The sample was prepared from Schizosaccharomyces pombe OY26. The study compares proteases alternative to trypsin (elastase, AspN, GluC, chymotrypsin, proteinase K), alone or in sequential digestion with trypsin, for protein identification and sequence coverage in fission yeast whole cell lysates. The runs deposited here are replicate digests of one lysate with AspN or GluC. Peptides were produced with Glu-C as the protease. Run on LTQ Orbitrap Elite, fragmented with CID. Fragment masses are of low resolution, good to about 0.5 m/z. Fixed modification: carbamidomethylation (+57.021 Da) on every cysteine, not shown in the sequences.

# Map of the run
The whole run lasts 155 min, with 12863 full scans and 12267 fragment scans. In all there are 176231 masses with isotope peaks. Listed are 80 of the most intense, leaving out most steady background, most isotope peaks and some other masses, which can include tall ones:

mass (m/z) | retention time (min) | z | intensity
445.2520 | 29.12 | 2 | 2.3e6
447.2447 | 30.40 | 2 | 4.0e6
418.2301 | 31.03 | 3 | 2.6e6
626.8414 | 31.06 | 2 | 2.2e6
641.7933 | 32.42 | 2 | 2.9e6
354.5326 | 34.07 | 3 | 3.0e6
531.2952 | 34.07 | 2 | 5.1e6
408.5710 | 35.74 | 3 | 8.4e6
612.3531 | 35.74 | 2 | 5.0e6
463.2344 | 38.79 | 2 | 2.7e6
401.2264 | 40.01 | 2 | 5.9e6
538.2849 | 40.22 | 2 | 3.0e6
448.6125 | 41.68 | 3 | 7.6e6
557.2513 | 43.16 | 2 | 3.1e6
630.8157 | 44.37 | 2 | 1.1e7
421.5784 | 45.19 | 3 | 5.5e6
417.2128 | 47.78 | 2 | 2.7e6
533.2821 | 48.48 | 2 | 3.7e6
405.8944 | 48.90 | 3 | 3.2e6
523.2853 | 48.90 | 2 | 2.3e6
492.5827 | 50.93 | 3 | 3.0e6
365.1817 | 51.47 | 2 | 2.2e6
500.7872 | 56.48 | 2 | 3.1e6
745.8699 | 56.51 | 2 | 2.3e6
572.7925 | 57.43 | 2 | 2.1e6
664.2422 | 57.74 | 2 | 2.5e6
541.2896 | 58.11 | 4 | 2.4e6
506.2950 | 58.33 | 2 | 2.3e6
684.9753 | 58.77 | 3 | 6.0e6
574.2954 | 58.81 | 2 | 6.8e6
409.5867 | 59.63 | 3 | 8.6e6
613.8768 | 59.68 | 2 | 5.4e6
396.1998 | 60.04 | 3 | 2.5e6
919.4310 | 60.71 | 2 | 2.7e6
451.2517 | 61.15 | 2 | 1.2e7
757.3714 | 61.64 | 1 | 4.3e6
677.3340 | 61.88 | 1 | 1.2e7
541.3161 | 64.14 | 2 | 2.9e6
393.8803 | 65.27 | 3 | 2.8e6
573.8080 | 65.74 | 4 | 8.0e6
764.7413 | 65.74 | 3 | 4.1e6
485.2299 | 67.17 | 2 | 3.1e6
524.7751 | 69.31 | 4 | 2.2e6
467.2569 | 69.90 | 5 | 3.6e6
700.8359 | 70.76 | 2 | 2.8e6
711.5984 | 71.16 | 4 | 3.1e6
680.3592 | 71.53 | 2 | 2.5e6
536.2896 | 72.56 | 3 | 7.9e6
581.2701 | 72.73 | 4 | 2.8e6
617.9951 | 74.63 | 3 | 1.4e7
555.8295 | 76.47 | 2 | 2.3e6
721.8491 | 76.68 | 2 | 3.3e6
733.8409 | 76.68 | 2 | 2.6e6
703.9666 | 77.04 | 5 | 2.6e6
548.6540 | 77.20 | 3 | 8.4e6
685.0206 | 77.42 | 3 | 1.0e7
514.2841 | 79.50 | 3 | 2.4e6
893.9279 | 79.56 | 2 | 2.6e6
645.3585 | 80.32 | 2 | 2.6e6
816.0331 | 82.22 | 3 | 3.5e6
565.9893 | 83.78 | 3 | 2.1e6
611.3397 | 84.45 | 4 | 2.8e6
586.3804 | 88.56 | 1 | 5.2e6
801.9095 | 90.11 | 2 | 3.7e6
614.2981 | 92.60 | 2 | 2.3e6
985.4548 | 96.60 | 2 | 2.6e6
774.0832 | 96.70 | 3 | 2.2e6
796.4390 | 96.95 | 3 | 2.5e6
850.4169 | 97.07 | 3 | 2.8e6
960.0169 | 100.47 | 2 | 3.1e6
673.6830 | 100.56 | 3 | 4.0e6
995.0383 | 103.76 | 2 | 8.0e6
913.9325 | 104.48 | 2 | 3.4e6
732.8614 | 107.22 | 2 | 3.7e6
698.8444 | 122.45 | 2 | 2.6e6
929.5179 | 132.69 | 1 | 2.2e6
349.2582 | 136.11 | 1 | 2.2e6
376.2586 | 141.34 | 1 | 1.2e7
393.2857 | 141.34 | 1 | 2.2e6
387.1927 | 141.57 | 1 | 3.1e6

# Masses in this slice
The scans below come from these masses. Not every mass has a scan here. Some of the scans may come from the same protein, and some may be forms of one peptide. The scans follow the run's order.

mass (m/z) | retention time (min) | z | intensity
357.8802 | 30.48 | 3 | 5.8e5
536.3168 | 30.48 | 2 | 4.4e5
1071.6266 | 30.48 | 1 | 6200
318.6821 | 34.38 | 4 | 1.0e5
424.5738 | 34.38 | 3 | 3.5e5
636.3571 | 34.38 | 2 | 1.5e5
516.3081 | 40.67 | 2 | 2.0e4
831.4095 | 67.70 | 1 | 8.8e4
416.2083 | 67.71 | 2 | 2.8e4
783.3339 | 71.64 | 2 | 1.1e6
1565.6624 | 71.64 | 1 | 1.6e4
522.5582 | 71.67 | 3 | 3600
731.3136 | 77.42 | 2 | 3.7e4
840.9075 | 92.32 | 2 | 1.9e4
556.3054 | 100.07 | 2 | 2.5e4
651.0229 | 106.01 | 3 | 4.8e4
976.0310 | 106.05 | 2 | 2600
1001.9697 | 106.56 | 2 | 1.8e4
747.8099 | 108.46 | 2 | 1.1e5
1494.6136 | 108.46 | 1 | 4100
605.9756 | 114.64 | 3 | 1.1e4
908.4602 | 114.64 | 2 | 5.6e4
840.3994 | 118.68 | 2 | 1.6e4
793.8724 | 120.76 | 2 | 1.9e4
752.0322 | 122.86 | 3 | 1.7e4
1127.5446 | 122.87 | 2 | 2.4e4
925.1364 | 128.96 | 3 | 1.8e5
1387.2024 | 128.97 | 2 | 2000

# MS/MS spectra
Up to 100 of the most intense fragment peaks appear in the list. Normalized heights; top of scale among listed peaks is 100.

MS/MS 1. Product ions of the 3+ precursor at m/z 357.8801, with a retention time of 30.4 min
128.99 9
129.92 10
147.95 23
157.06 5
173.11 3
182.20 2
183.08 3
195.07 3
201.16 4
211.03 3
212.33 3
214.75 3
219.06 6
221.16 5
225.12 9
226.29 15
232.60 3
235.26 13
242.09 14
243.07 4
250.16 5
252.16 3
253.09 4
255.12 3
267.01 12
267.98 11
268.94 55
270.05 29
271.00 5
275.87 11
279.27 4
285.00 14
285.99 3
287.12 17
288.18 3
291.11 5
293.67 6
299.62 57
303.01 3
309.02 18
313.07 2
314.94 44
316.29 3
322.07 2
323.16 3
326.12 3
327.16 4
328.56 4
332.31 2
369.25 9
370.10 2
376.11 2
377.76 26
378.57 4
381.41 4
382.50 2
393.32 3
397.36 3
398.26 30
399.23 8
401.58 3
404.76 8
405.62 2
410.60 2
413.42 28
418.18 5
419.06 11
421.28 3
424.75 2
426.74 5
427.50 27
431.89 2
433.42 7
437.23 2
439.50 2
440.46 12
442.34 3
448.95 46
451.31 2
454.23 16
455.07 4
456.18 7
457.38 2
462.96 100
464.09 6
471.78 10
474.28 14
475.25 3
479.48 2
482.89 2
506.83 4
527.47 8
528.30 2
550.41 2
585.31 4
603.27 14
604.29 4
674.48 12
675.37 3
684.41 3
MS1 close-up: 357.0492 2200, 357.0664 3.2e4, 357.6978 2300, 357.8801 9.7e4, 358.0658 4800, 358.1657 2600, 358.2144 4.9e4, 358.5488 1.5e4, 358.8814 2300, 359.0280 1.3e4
Peak identities:
a1	128.99
y1-H2O	129.92
y1	147.95
y2	219.06
b4-H2O^2	226.29
b4^2	235.26
a2	242.09
b5^2	299.62
b8^3	309.02
b6^2	377.76
b3	398.26
b3 M+1	399.23
b7^2	427.50
b8^2	462.96
y4	474.28
y4 M+1	475.25
y5	603.27
y5 M+1	604.29
y6	674.48
y6 M+1	675.37
Potential peptides:
1. RIKAERVAE (prob. 99%)

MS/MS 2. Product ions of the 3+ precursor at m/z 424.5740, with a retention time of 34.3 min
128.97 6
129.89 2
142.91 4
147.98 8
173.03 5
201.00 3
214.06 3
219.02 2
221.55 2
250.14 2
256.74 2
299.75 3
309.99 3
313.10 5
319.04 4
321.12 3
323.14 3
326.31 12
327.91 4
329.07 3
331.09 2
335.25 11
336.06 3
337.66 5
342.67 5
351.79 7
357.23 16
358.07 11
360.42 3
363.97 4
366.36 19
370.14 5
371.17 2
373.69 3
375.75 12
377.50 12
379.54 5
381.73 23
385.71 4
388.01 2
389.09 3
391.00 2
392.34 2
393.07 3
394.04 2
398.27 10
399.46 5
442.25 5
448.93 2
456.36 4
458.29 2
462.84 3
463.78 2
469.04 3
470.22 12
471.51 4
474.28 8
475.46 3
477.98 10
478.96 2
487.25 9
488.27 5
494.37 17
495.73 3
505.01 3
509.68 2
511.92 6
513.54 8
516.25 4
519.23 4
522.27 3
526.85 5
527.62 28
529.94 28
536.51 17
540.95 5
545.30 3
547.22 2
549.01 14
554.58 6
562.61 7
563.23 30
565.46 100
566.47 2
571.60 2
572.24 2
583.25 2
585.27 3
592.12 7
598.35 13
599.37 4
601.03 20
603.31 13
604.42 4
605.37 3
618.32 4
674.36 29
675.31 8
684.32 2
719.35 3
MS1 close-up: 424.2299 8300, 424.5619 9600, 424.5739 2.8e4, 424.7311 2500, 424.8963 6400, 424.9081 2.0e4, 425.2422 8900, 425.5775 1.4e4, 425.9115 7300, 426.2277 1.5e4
Compared with scan 1, this peptide measures about 200.08 Da heavier. Shared peaks include scan 1's y1, y2, y4, y5 and y6. Shifted by that mass, divided by the ion's charge: that scan's b3 to 598.35 (b5 here), b4^2 to 335.25 (b6^2 here), b6^2 to 477.98 (b8^2 here), b8^2 to 563.23 (b10^2 here), b8^3 to 375.75 (b10^3 here).
Peak identities:
y1	147.98
y2	219.02
b6-H2O^2	326.31
b6^2	335.25
b3	357.23
b10^3	375.75
b4	470.22
y4	474.28
y4 M+1	475.46
b8^2	477.98
y9^2	536.51
b10^2	563.23
b5	598.35
b5 M+1	599.37
y10^2	601.03
y5	603.31
y5 M+1	604.42
y6	674.36
y6 M+1	675.31
Potential peptides:
1. AERIKAERVAE (prob. 99%)

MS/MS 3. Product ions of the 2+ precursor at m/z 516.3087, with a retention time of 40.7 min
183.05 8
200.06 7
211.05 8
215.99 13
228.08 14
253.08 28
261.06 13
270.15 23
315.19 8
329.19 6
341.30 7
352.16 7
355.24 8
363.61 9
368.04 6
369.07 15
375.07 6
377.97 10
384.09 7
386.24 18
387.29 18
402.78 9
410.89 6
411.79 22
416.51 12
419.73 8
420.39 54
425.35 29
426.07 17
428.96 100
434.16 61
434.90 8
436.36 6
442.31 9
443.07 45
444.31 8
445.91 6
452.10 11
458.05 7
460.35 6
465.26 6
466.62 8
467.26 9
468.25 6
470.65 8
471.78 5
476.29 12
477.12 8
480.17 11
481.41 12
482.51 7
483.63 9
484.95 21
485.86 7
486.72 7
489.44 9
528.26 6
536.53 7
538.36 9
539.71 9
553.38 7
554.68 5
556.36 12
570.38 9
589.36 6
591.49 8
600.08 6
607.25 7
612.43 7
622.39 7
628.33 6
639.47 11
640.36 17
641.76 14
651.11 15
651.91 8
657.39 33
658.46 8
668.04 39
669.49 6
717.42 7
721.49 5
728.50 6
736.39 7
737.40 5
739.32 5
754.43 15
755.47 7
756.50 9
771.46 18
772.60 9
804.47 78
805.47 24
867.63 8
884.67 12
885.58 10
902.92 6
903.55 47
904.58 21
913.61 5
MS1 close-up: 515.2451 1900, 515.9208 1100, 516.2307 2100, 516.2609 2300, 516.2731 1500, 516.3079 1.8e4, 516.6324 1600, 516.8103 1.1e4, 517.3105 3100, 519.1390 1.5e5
Peak identities:
a2	200.06
b2-NH3	211.05
b2	228.08
y2	261.06
b3	315.19
y3	375.07
y7^2	402.78
b4-H2O	425.35
b4 or b8^2	443.07
y4	476.29
b5-H2O	538.36
b5	556.36
y5	589.36
b6-H2O	639.47
b6-NH3	640.36
b6	657.39
b6 M+1	658.46
y6	717.42
b7-NH3	754.43
b7-NH3 M+1	755.47
b7	771.46
b7 M+1	772.60
y7	804.47
y7 M+1	805.47
b8	884.67
y8	903.55
y8 M+1	904.58
Potential peptides:
1. KVSKLTNIE (prob. 99%)

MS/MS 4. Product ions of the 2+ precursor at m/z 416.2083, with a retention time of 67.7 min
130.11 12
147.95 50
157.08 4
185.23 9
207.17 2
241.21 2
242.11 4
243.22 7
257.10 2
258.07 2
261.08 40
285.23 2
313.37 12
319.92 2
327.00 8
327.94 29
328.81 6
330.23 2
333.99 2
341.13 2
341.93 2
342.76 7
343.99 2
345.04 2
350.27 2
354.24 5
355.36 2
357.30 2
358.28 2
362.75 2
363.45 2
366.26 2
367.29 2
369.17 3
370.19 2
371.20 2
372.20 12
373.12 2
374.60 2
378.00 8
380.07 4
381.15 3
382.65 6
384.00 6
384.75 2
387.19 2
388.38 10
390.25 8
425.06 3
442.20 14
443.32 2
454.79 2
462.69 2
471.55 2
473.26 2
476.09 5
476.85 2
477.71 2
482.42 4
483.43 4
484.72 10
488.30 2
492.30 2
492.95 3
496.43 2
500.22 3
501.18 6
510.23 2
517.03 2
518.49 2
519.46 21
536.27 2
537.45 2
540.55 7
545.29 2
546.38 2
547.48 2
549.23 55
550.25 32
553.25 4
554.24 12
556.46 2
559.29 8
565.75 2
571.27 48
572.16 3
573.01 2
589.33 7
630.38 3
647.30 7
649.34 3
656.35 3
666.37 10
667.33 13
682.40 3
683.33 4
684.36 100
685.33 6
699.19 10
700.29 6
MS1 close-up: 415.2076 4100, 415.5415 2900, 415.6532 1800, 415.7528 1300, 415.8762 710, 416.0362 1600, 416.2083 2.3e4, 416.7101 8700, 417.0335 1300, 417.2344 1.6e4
Peak identities:
y1-H2O	130.11
y1	147.95
a2	157.08
b2	185.23
y2	261.08
b3	313.37
y3-H2O	372.20
y3-H2O M+1	373.12
y3	390.25
b4	442.20
b4 M+1	443.32
y4-H2O	501.18
y4	519.46
b5-H2O	553.25
b5-NH3	554.24
b5	571.27
b5 M+1	572.16
y5	647.30
b6-H2O	666.37
b6-NH3	667.33
b6	684.36
b6 M+1	685.33
Potential peptides:
1. ALQEELE (prob. 98%)

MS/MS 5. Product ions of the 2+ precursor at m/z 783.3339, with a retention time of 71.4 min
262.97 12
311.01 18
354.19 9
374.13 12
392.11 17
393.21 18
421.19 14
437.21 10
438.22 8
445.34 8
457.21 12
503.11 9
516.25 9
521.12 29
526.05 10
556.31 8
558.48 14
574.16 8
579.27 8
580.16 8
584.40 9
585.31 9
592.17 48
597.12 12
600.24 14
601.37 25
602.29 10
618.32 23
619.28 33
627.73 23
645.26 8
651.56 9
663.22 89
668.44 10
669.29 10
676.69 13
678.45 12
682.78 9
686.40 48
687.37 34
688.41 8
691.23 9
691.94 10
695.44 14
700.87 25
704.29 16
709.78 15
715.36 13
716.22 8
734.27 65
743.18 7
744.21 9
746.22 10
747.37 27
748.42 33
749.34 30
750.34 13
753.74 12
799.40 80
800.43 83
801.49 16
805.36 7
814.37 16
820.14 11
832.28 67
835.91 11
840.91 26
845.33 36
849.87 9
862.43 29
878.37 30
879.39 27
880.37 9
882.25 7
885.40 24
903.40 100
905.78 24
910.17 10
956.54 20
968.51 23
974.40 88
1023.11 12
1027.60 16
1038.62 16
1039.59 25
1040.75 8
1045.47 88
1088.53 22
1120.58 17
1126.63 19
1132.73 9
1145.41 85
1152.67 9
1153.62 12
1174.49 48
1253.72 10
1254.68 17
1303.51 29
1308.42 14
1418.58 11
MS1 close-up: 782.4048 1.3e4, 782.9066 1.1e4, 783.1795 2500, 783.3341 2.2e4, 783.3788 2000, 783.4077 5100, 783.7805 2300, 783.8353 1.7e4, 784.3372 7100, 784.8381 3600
Peak identities:
y2	262.97
y3-H2O	374.13
y3	392.11
a4	393.21
b4	421.19
y4-H2O	503.11
y4	521.12
y5-H2O	574.16
y5	592.17
y6	663.22
b7	704.29
y7	734.27
b8-H2O	743.18
y8	805.36
b9-H2O	814.37
b9	832.28
y9	862.43
b10-H2O	885.40
b10	903.40
b11	974.40
b12	1045.47
y11	1088.53
y12	1145.41
b13	1174.49
b14	1303.51
y13	1308.42
b15	1418.58
Potential peptides:
1. VSAYGPEGAAAAEEDE (prob. 99%)

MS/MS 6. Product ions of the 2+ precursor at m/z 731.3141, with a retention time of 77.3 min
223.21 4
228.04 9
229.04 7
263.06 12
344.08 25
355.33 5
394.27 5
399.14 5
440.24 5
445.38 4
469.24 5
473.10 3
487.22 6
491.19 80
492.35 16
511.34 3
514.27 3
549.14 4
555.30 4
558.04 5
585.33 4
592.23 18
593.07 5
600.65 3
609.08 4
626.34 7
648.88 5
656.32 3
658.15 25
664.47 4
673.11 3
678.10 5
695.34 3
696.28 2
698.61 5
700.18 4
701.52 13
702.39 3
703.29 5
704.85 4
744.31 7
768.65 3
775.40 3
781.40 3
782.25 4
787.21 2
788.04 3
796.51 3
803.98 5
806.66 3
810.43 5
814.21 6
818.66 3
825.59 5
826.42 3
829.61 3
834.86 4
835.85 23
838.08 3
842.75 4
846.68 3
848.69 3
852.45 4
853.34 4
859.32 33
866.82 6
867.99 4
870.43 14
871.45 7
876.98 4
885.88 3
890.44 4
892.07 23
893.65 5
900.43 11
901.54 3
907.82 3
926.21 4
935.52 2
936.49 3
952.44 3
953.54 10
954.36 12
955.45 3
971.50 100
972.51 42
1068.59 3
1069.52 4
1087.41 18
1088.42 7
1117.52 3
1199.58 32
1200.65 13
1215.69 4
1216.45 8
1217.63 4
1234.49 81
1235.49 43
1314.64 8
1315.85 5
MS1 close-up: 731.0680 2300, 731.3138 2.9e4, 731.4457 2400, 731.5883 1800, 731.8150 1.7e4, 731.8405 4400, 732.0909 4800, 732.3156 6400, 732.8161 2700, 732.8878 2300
Peak identities:
b2	228.04
y2	263.06
y3	394.27
y4	491.19
y4 M+1	492.35
b4	511.34
y5	592.23
y5 M+1	593.07
b5	626.34
b11^2	658.15
y6-H2O	703.29
b7-H2O	852.45
b7	870.43
b7 M+1	871.45
b8-H2O	953.54
b8-NH3	954.36
b8-NH3 M+1	955.45
b8	971.50
b8 M+1	972.51
b9	1068.59
b10	1199.58
b10 M+1	1200.65
y10-H2O	1216.45
y10-H2O M+1	1217.63
y10	1234.49
y10 M+1	1235.49
b11	1314.64
Potential peptides:
1. VKPWDDETPMDE (prob. 99%)

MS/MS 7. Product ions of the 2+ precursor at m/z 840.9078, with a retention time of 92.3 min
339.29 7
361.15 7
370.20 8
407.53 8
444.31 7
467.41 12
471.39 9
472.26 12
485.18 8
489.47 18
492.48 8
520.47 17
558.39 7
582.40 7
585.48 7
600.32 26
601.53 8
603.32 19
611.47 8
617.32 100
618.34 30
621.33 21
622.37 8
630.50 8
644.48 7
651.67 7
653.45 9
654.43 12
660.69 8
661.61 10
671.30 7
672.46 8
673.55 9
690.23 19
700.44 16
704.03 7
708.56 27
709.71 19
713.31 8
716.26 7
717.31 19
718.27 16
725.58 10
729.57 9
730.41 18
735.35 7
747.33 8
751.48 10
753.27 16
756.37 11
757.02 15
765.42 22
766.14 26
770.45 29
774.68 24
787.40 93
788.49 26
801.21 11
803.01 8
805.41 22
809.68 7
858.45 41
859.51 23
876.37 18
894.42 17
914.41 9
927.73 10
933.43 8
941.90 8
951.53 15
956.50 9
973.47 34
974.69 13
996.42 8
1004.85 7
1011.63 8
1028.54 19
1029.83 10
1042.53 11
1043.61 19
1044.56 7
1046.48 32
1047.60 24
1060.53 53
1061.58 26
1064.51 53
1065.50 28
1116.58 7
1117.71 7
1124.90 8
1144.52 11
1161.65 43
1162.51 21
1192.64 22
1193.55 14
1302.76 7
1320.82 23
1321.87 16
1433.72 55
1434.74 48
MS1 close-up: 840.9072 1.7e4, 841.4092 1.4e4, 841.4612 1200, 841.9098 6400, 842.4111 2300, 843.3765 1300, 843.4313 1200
Peak identities:
y3	361.15
y5-NH3	600.32
b6-H2O	603.32
y5	617.32
y5 M+1	618.34
b6	621.33
b6 M+1	622.37
b7-H2O	690.23
y6-NH3	713.31
y6	730.41
y7-NH3	770.45
y7	787.40
y7 M+1	788.49
b8-H2O	805.41
y8	858.45
y8 M+1	859.51
b9-H2O	876.37
b9	894.42
b10-H2O	933.43
b10	951.53
y9-NH3	956.50
y9	973.47
y10-H2O	1042.53
b11-H2O	1046.48
b11-H2O M+1	1047.60
y10	1060.53
y10 M+1	1061.58
b11	1064.51
b11 M+1	1065.50
y11-NH3	1144.52
y11	1161.65
y11 M+1	1162.51
b12	1192.64
b12 M+1	1193.55
b13-H2O	1302.76
b14	1433.72
b14 M+1	1434.74
Potential peptides:
1. GFSDLTSDAGLKQLND (prob. 99%)

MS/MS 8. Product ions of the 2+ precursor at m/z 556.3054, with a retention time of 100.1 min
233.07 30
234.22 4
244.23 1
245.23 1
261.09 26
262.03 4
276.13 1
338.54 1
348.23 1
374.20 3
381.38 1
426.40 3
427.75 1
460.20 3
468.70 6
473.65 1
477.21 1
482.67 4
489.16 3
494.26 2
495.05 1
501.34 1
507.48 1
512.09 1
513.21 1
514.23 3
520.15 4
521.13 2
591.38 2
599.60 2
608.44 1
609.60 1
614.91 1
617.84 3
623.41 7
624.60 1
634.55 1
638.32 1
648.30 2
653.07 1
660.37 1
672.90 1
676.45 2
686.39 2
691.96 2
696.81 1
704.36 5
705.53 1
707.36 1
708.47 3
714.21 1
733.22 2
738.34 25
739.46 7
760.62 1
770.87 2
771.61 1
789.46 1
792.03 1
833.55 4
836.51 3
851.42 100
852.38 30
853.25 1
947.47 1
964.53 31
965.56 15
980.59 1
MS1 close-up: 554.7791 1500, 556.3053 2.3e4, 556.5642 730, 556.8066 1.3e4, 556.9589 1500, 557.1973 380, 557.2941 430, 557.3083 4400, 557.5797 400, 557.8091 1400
Peak identities:
a2	233.07
y2 or b2	261.09
b3	374.20
b4	489.16
y5	623.41
y5 M+1	624.60
b6	704.36
b6 M+1	705.53
y6	738.34
y6 M+1	739.46
y7	851.42
y7 M+1	852.38
y8	964.53
y8 M+1	965.56
Potential peptides:
1. FLLDKSFIE (prob. 99%)

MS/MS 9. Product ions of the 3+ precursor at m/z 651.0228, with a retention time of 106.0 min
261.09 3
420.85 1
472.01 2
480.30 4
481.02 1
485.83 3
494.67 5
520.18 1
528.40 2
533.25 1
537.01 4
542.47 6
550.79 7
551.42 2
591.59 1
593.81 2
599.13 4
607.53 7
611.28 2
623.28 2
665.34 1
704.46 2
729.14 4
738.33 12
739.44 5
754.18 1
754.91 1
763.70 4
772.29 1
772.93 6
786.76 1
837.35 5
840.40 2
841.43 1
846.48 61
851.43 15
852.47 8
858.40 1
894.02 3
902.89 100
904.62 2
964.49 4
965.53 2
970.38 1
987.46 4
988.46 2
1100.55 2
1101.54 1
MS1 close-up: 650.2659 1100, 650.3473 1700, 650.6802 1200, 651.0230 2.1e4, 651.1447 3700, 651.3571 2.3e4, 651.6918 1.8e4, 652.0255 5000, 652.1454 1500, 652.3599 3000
Relative to scan 8, the neutral mass is about 839.45 Da heavier. The peaks in common include scan 8's y5, y6, y7 and y8.
Peak identities:
y2	261.09
b5-H2O	480.30
b10^2	550.79
b11^2	607.53
y5	623.28
b13^2	729.14
y6	738.33
y6 M+1	739.44
b8	840.40
b8 M+1	841.43
y7	851.43
y7 M+1	852.47
b16^2	902.89
y8	964.49
y8 M+1	965.53
b9	987.46
b9 M+1	988.46
b10	1100.55
b10 M+1	1101.54
Potential peptides:
1. AGLKQLNDFLLDKSFIE (prob. 99%)

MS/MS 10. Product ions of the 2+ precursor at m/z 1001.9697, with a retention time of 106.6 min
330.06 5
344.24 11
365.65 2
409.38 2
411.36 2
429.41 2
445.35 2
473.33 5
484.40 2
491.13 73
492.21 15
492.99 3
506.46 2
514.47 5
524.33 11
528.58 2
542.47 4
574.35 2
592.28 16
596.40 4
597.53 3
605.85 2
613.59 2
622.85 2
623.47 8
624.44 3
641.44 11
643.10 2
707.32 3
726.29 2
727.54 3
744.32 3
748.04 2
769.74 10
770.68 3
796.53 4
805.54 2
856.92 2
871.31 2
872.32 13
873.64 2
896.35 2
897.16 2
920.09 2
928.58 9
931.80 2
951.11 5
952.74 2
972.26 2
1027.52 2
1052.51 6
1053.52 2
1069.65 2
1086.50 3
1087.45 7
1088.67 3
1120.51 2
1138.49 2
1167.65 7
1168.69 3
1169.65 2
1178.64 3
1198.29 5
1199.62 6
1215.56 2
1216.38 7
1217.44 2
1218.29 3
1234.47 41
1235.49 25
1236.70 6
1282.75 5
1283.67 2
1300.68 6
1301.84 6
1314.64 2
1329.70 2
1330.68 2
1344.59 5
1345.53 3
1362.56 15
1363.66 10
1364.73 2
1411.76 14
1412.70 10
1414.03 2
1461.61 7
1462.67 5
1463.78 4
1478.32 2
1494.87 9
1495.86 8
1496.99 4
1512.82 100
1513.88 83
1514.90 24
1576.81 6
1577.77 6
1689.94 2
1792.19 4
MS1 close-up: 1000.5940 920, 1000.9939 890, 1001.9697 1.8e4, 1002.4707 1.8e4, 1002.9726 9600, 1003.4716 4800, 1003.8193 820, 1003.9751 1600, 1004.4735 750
Compared with scan 6, the neutral mass is about 541.31 Da heavier. The peaks in common include that scan's y4, y5 and y10. Moved by the same mass, divided by the ion's charge: that scan's b4 to 1052.51 (b9 here), b5 to 1167.65 (b10 here), b7 to 1411.76 (b12 here), b8 to 1512.82 (b13 here), b11^2 to 928.58 (b16^2 here).
Peak identities:
b4-H2O	409.38
y4	491.13
y4 M+1	492.21
a5	514.47
b5-H2O	524.33
b5	542.47
y5-H2O	574.35
y5	592.28
b6-H2O	623.47
b6-H2O M+1	624.44
b6	641.44
b16^2	928.58
b9	1052.51
b9 M+1	1053.52
b10	1167.65
b10 M+1	1168.69
y10-H2O	1216.38
y10-H2O M+1	1217.44
y10	1234.47
y10 M+1	1235.49
b11	1282.75
b11 M+1	1283.67
y11-H2O	1344.59
y11	1362.56
y11 M+1	1363.66
b12	1411.76
b12 M+1	1412.70
y12	1461.61
y12 M+1	1462.67
b13-H2O	1494.87
b13-H2O M+1	1495.86
b13	1512.82
b13 M+1	1513.88
y13	1576.81
y13 M+1	1577.77
Potential peptides:
1. LVTLDVKPWDDETPMDE (prob. 99%)

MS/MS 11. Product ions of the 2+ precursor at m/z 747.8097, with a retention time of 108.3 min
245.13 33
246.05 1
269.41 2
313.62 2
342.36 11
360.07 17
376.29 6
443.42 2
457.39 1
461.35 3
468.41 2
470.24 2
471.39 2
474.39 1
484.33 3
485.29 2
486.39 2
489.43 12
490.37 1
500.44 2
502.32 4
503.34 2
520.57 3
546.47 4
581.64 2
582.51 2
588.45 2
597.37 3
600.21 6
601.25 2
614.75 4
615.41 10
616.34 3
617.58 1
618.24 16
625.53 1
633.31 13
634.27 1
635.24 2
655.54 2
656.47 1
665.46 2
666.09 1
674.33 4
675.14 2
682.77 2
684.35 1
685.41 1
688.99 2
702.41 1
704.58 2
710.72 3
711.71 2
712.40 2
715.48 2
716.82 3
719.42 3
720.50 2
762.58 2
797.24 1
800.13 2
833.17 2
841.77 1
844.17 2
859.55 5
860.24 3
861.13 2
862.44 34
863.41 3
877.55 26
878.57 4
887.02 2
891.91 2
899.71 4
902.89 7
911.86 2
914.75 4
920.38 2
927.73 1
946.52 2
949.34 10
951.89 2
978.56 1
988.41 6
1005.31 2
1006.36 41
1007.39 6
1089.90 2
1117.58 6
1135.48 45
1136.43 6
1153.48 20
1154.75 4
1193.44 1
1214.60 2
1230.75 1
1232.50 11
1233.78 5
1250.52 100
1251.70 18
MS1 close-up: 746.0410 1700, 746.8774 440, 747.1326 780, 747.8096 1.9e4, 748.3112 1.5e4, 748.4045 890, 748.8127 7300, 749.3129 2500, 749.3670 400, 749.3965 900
Peak identities:
y2	245.13
b3	342.36
y3	360.07
a4	461.35
b4	489.43
b4 M+1	490.37
y5-H2O	600.21
b6-H2O	615.41
b6-H2O M+1	616.34
y5	618.24
b6	633.31
b6 M+1	634.27
b8-H2O	859.55
y7	862.44
y7 M+1	863.41
b8	877.55
b8 M+1	878.57
y8	949.34
y9	1006.36
y9 M+1	1007.39
b10-H2O	1117.58
b10	1135.48
b10 M+1	1136.43
y10	1153.48
b11-H2O	1232.50
b11	1250.52
b11 M+1	1251.70
Potential peptides:
1. IDLFGSDEEEDPE (prob. 99%)

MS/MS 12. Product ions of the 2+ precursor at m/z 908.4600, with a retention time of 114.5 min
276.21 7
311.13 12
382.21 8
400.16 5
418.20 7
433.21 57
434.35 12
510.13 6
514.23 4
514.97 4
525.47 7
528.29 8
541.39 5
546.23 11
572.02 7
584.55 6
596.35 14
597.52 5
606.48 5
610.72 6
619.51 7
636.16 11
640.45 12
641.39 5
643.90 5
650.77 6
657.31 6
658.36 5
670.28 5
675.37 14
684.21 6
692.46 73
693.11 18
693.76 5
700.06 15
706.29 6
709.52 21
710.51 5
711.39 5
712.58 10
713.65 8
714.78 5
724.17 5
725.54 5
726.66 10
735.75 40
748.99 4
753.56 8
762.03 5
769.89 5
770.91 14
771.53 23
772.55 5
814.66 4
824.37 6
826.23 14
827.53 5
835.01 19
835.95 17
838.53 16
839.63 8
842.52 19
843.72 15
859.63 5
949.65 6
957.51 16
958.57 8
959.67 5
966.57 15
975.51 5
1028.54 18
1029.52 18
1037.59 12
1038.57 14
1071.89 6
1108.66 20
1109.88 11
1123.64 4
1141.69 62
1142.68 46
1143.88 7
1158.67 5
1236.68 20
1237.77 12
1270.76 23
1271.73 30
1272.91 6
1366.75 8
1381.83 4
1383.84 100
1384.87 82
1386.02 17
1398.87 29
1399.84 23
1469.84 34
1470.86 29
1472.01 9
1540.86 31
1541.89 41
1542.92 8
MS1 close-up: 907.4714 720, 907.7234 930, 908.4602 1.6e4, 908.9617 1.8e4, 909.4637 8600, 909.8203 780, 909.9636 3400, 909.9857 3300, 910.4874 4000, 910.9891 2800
Peak identities:
y2	276.21
y4-H2O	400.16
y4	418.20
b4	433.21
b4 M+1	434.35
y5-H2O	528.29
y5	546.23
b6-H2O	640.45
y12^2	643.90
y6-H2O	657.31
y6	675.37
y13^2	692.46
b13^2	700.06
b14^2	735.75
b7-H2O	753.56
b7	771.53
b7 M+1	772.55
y16^2 or b16^2	835.01
b8	842.52
y8	859.63
b9 or y9-NH3	957.51
b10 or y10-NH3	1028.54
b11-H2O	1123.64
b11	1141.69
b11 M+1	1142.68
y11	1158.67
b12	1270.76
y13-NH3	1366.75
b13-NH3	1381.83
y13	1383.84
y13 M+1	1384.87
b13	1398.87
b13 M+1	1399.84
b14	1469.84
b14 M+1	1470.86
b15	1540.86
Potential peptides:
1. FGLDPKLADAIEQAAQE (prob. 99%)

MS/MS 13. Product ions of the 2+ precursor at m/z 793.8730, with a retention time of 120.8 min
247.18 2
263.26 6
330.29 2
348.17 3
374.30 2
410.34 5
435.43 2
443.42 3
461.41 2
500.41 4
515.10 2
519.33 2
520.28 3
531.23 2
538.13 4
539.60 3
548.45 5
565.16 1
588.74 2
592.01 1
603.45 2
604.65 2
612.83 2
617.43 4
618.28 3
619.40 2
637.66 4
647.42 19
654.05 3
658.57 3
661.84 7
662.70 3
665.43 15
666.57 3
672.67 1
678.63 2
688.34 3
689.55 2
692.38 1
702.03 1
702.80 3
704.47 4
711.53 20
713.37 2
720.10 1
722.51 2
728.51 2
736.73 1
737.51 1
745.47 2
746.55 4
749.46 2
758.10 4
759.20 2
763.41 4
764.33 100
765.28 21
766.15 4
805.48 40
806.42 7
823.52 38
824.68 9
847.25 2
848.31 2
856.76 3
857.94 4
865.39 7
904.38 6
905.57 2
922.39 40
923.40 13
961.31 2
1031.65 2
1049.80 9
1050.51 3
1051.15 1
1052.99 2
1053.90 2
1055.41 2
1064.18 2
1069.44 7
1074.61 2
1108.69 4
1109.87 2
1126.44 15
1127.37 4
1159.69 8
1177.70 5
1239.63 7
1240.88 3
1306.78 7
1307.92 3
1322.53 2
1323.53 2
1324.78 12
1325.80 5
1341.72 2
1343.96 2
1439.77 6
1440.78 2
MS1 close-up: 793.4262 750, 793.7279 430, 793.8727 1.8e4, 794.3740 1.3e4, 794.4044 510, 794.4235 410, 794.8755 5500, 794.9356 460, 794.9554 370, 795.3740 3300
Peak identities:
y2	263.26
b3	348.17
y3	410.34
b4-H2O	443.42
b5-H2O	500.41
y4-H2O	520.28
b6-H2O	647.42
b6	665.43
b6 M+1	666.57
b7-H2O	704.47
b7	722.51
y6	764.33
y6 M+1	765.28
b8-H2O	805.48
b8-H2O M+1	806.42
b8	823.52
b8 M+1	824.68
y7	865.39
y8-H2O	904.38
y8-H2O M+1	905.57
y8	922.39
y8 M+1	923.40
b10	1049.80
y9	1069.44
y10	1126.44
y10 M+1	1127.37
b11-H2O	1159.69
b11	1177.70
y11	1239.63
b12-H2O	1306.78
b12-H2O M+1	1307.92
b12	1324.78
b12 M+1	1325.80
Potential peptides:
1. FVTLGFGTPEQFDE (prob. 99%)

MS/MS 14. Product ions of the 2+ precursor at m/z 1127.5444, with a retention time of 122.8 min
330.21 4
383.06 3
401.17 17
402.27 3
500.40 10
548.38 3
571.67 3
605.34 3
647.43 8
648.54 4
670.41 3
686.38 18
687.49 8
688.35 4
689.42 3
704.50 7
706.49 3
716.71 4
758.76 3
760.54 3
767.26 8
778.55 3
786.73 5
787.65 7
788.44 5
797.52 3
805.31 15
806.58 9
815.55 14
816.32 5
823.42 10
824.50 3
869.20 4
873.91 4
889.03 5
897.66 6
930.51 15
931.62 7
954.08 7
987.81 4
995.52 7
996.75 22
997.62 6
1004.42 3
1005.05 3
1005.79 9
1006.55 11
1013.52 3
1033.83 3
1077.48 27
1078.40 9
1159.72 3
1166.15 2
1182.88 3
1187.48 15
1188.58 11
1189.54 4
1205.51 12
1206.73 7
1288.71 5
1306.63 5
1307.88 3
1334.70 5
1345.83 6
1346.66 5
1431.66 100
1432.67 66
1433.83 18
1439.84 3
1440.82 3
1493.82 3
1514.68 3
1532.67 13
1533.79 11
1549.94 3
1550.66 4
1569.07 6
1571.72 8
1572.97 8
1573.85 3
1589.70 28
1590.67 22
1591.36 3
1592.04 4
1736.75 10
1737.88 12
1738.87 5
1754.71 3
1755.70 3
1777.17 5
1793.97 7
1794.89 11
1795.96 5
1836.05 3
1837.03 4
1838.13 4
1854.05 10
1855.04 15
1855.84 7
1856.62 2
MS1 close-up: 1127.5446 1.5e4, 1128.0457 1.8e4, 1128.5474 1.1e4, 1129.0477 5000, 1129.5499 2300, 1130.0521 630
Compared with scan 13, the neutral mass is about 667.34 Da heavier. Shared peaks include that scan's b8. Moved by the same mass: that scan's y2 to 930.51 (y7 here), y3 to 1077.48 (y8 here), y6 to 1431.66 (y11 here), y7 to 1532.67 (y12 here), y8 to 1589.70 (y13 here).
Peak identities:
b3-H2O	330.21
y3	401.17
y3 M+1	402.27
y4 or b5-H2O	500.40
b6-H2O	647.43
b6-H2O M+1	648.54
y5	686.38
y5 M+1	687.49
b7-H2O	704.50
y12^2	767.26
b8-H2O	805.31
y6	815.55
b8	823.42
b8 M+1	824.50
y7	930.51
y7 M+1	931.62
y16^2	954.08
y17^2	1004.42
y8	1077.48
y8 M+1	1078.40
y9-H2O	1187.48
y9-H2O M+1	1188.58
y9	1205.51
b12-H2O	1306.63
y10	1334.70
y11	1431.66
y11 M+1	1432.67
y12-H2O	1514.68
y12	1532.67
y12 M+1	1533.79
b14-H2O	1550.66
y13-H2O	1571.72
y13	1589.70
y13 M+1	1590.67
y14	1736.75
y14 M+1	1737.88
b15	1754.71
b15 M+1	1755.70
b16	1854.05
Potential peptides:
1. FVTLGFGTPEQFDEWVRPE (prob. 99%)

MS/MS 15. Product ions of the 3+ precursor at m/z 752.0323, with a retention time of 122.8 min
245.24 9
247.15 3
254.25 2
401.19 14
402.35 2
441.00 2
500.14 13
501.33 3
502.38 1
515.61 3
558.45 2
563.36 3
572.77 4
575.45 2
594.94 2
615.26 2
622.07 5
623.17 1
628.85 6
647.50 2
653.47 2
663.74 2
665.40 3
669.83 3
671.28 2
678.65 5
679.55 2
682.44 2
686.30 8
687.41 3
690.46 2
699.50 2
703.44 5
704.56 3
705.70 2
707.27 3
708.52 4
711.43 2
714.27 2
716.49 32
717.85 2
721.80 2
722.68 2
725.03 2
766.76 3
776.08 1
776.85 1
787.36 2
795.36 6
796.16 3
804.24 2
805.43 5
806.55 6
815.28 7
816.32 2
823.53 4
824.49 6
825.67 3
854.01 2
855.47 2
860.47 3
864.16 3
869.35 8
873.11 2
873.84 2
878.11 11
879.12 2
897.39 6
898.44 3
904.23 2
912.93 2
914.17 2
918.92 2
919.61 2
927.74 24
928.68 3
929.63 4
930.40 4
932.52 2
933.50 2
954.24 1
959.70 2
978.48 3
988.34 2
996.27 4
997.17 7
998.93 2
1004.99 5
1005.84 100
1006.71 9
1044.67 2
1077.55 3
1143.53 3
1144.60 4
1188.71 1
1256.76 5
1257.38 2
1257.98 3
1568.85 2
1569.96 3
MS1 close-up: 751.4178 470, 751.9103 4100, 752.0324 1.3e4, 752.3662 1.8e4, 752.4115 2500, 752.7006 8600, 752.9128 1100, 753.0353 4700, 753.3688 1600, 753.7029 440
Same neutral mass as scan 14, at another charge and at about the same time. Shared peaks include scan 14's b8, y3, y5, y6 and y8.
Peak identities:
y2	245.24
b2	247.15
y3	401.19
y3 M+1	402.35
y4	500.14
y4 M+1	501.33
b6	665.40
y5	686.30
y5 M+1	687.41
y11^2	716.49
y12^2	766.76
b8-H2O	805.43
y6	815.28
y6 M+1	816.32
b8	823.53
b15^2	878.11
y15^2	897.39
b16^2	927.74
b17^2	1005.84
y8	1077.55
Potential peptides:
1. FVTLGFGTPEQFDEWVRPE (prob. 99%)

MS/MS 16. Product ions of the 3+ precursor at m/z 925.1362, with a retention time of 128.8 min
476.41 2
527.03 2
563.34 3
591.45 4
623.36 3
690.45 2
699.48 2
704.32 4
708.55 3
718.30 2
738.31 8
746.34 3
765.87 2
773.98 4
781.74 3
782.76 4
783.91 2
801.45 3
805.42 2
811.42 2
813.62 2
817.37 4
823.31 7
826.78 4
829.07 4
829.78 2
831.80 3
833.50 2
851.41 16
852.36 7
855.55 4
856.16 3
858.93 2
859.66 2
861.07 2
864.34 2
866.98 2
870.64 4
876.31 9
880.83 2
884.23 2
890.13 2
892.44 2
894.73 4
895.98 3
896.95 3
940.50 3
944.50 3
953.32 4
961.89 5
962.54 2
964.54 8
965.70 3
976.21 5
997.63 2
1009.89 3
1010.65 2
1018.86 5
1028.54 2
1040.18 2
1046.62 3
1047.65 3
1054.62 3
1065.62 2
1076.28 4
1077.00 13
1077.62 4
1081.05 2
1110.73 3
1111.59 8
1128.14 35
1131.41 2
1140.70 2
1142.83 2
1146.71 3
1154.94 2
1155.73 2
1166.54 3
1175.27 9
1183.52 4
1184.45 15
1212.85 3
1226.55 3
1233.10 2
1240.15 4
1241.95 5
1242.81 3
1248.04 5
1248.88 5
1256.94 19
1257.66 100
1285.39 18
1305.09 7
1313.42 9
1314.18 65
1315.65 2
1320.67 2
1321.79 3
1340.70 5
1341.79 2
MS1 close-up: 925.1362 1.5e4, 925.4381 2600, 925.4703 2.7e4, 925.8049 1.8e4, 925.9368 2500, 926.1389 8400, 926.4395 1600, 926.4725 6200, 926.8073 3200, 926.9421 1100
Relative to scan 9, the neutral mass is about 822.34 Da heavier. The peaks in common include scan 9's y5, y6, y7 and y8.
Peak identities:
y5	623.36
y6	738.31
b8	823.31
y7	851.41
y7 M+1	852.36
y14^2	855.55
b9-H2O or b24^3	876.31
y16^2	940.50
y8	964.54
y8 M+1	965.70
y19^2	1077.00
y9	1111.59
y21-H2O^2 or b22-NH3^2	1175.27
y21^2	1184.45
y10	1226.55
b23^2	1256.94
y23^2	1285.39
b24^2	1313.42
b13	1320.67
y11	1340.70
y11 M+1	1341.79
Potential peptides:
1. GFSDLTSDAGLKQLNDFLLDKSFIE (prob. 99%)

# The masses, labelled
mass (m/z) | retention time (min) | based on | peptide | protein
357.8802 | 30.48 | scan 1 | RIKAERVAE | tef5
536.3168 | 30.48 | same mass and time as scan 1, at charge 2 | RIKAERVAE | tef5
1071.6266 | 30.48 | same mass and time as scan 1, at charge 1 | RIKAERVAE | tef5
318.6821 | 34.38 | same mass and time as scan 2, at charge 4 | AERIKAERVAE | tef5
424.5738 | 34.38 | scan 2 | AERIKAERVAE | tef5
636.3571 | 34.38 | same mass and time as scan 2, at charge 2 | AERIKAERVAE | tef5
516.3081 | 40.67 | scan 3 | KVSKLTNIE | fum1
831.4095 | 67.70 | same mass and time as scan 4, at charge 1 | ALQEELE | tef5
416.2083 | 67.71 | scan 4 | ALQEELE | tef5
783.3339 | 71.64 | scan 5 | VSAYGPEGAAAAEEDE | tef5
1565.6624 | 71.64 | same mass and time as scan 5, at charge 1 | VSAYGPEGAAAAEEDE | tef5
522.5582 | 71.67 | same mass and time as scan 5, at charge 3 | VSAYGPEGAAAAEEDE | tef5
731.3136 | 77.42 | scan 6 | VKPWDDETPMDE | tef5
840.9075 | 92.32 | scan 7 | GFSDLTSDAGLKQLND | tef5
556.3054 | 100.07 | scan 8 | FLLDKSFIE | tef5
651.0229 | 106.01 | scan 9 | AGLKQLNDFLLDKSFIE | tef5
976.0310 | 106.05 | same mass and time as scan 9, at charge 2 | AGLKQLNDFLLDKSFIE | tef5
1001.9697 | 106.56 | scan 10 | LVTLDVKPWDDETPMDE | tef5
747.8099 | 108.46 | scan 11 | IDLFGSDEEEDPE | tef5
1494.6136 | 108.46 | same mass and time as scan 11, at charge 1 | IDLFGSDEEEDPE | tef5
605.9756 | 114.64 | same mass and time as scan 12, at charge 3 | FGLDPKLADAIEQAAQE | fum1
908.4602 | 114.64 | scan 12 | FGLDPKLADAIEQAAQE | fum1
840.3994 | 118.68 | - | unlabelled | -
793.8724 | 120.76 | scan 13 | FVTLGFGTPEQFDE | fum1
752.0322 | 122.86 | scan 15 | FVTLGFGTPEQFDEWVRPE | fum1
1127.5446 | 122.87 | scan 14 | FVTLGFGTPEQFDEWVRPE | fum1
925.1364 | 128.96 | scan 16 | GFSDLTSDAGLKQLNDFLLDKSFIE | tef5
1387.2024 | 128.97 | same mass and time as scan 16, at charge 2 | GFSDLTSDAGLKQLNDFLLDKSFIE | tef5

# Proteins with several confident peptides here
- Scans 1, 2, 4, 5, 6, 7, 8, 9, 10, 11 and 16: 11 peptides of Elongation factor 1-beta (tef5, O74173). These scans cover residues 2-26, 75-114, 130-146 and 191-197 of its 214 residues.
- Scans 3, 12, 13, 14 and 15: 4 peptides of Fumarate hydratase, mitochondrial (fum1, O94552). These scans cover residues 118-134, 304-312 and 494-512 of its 520 residues.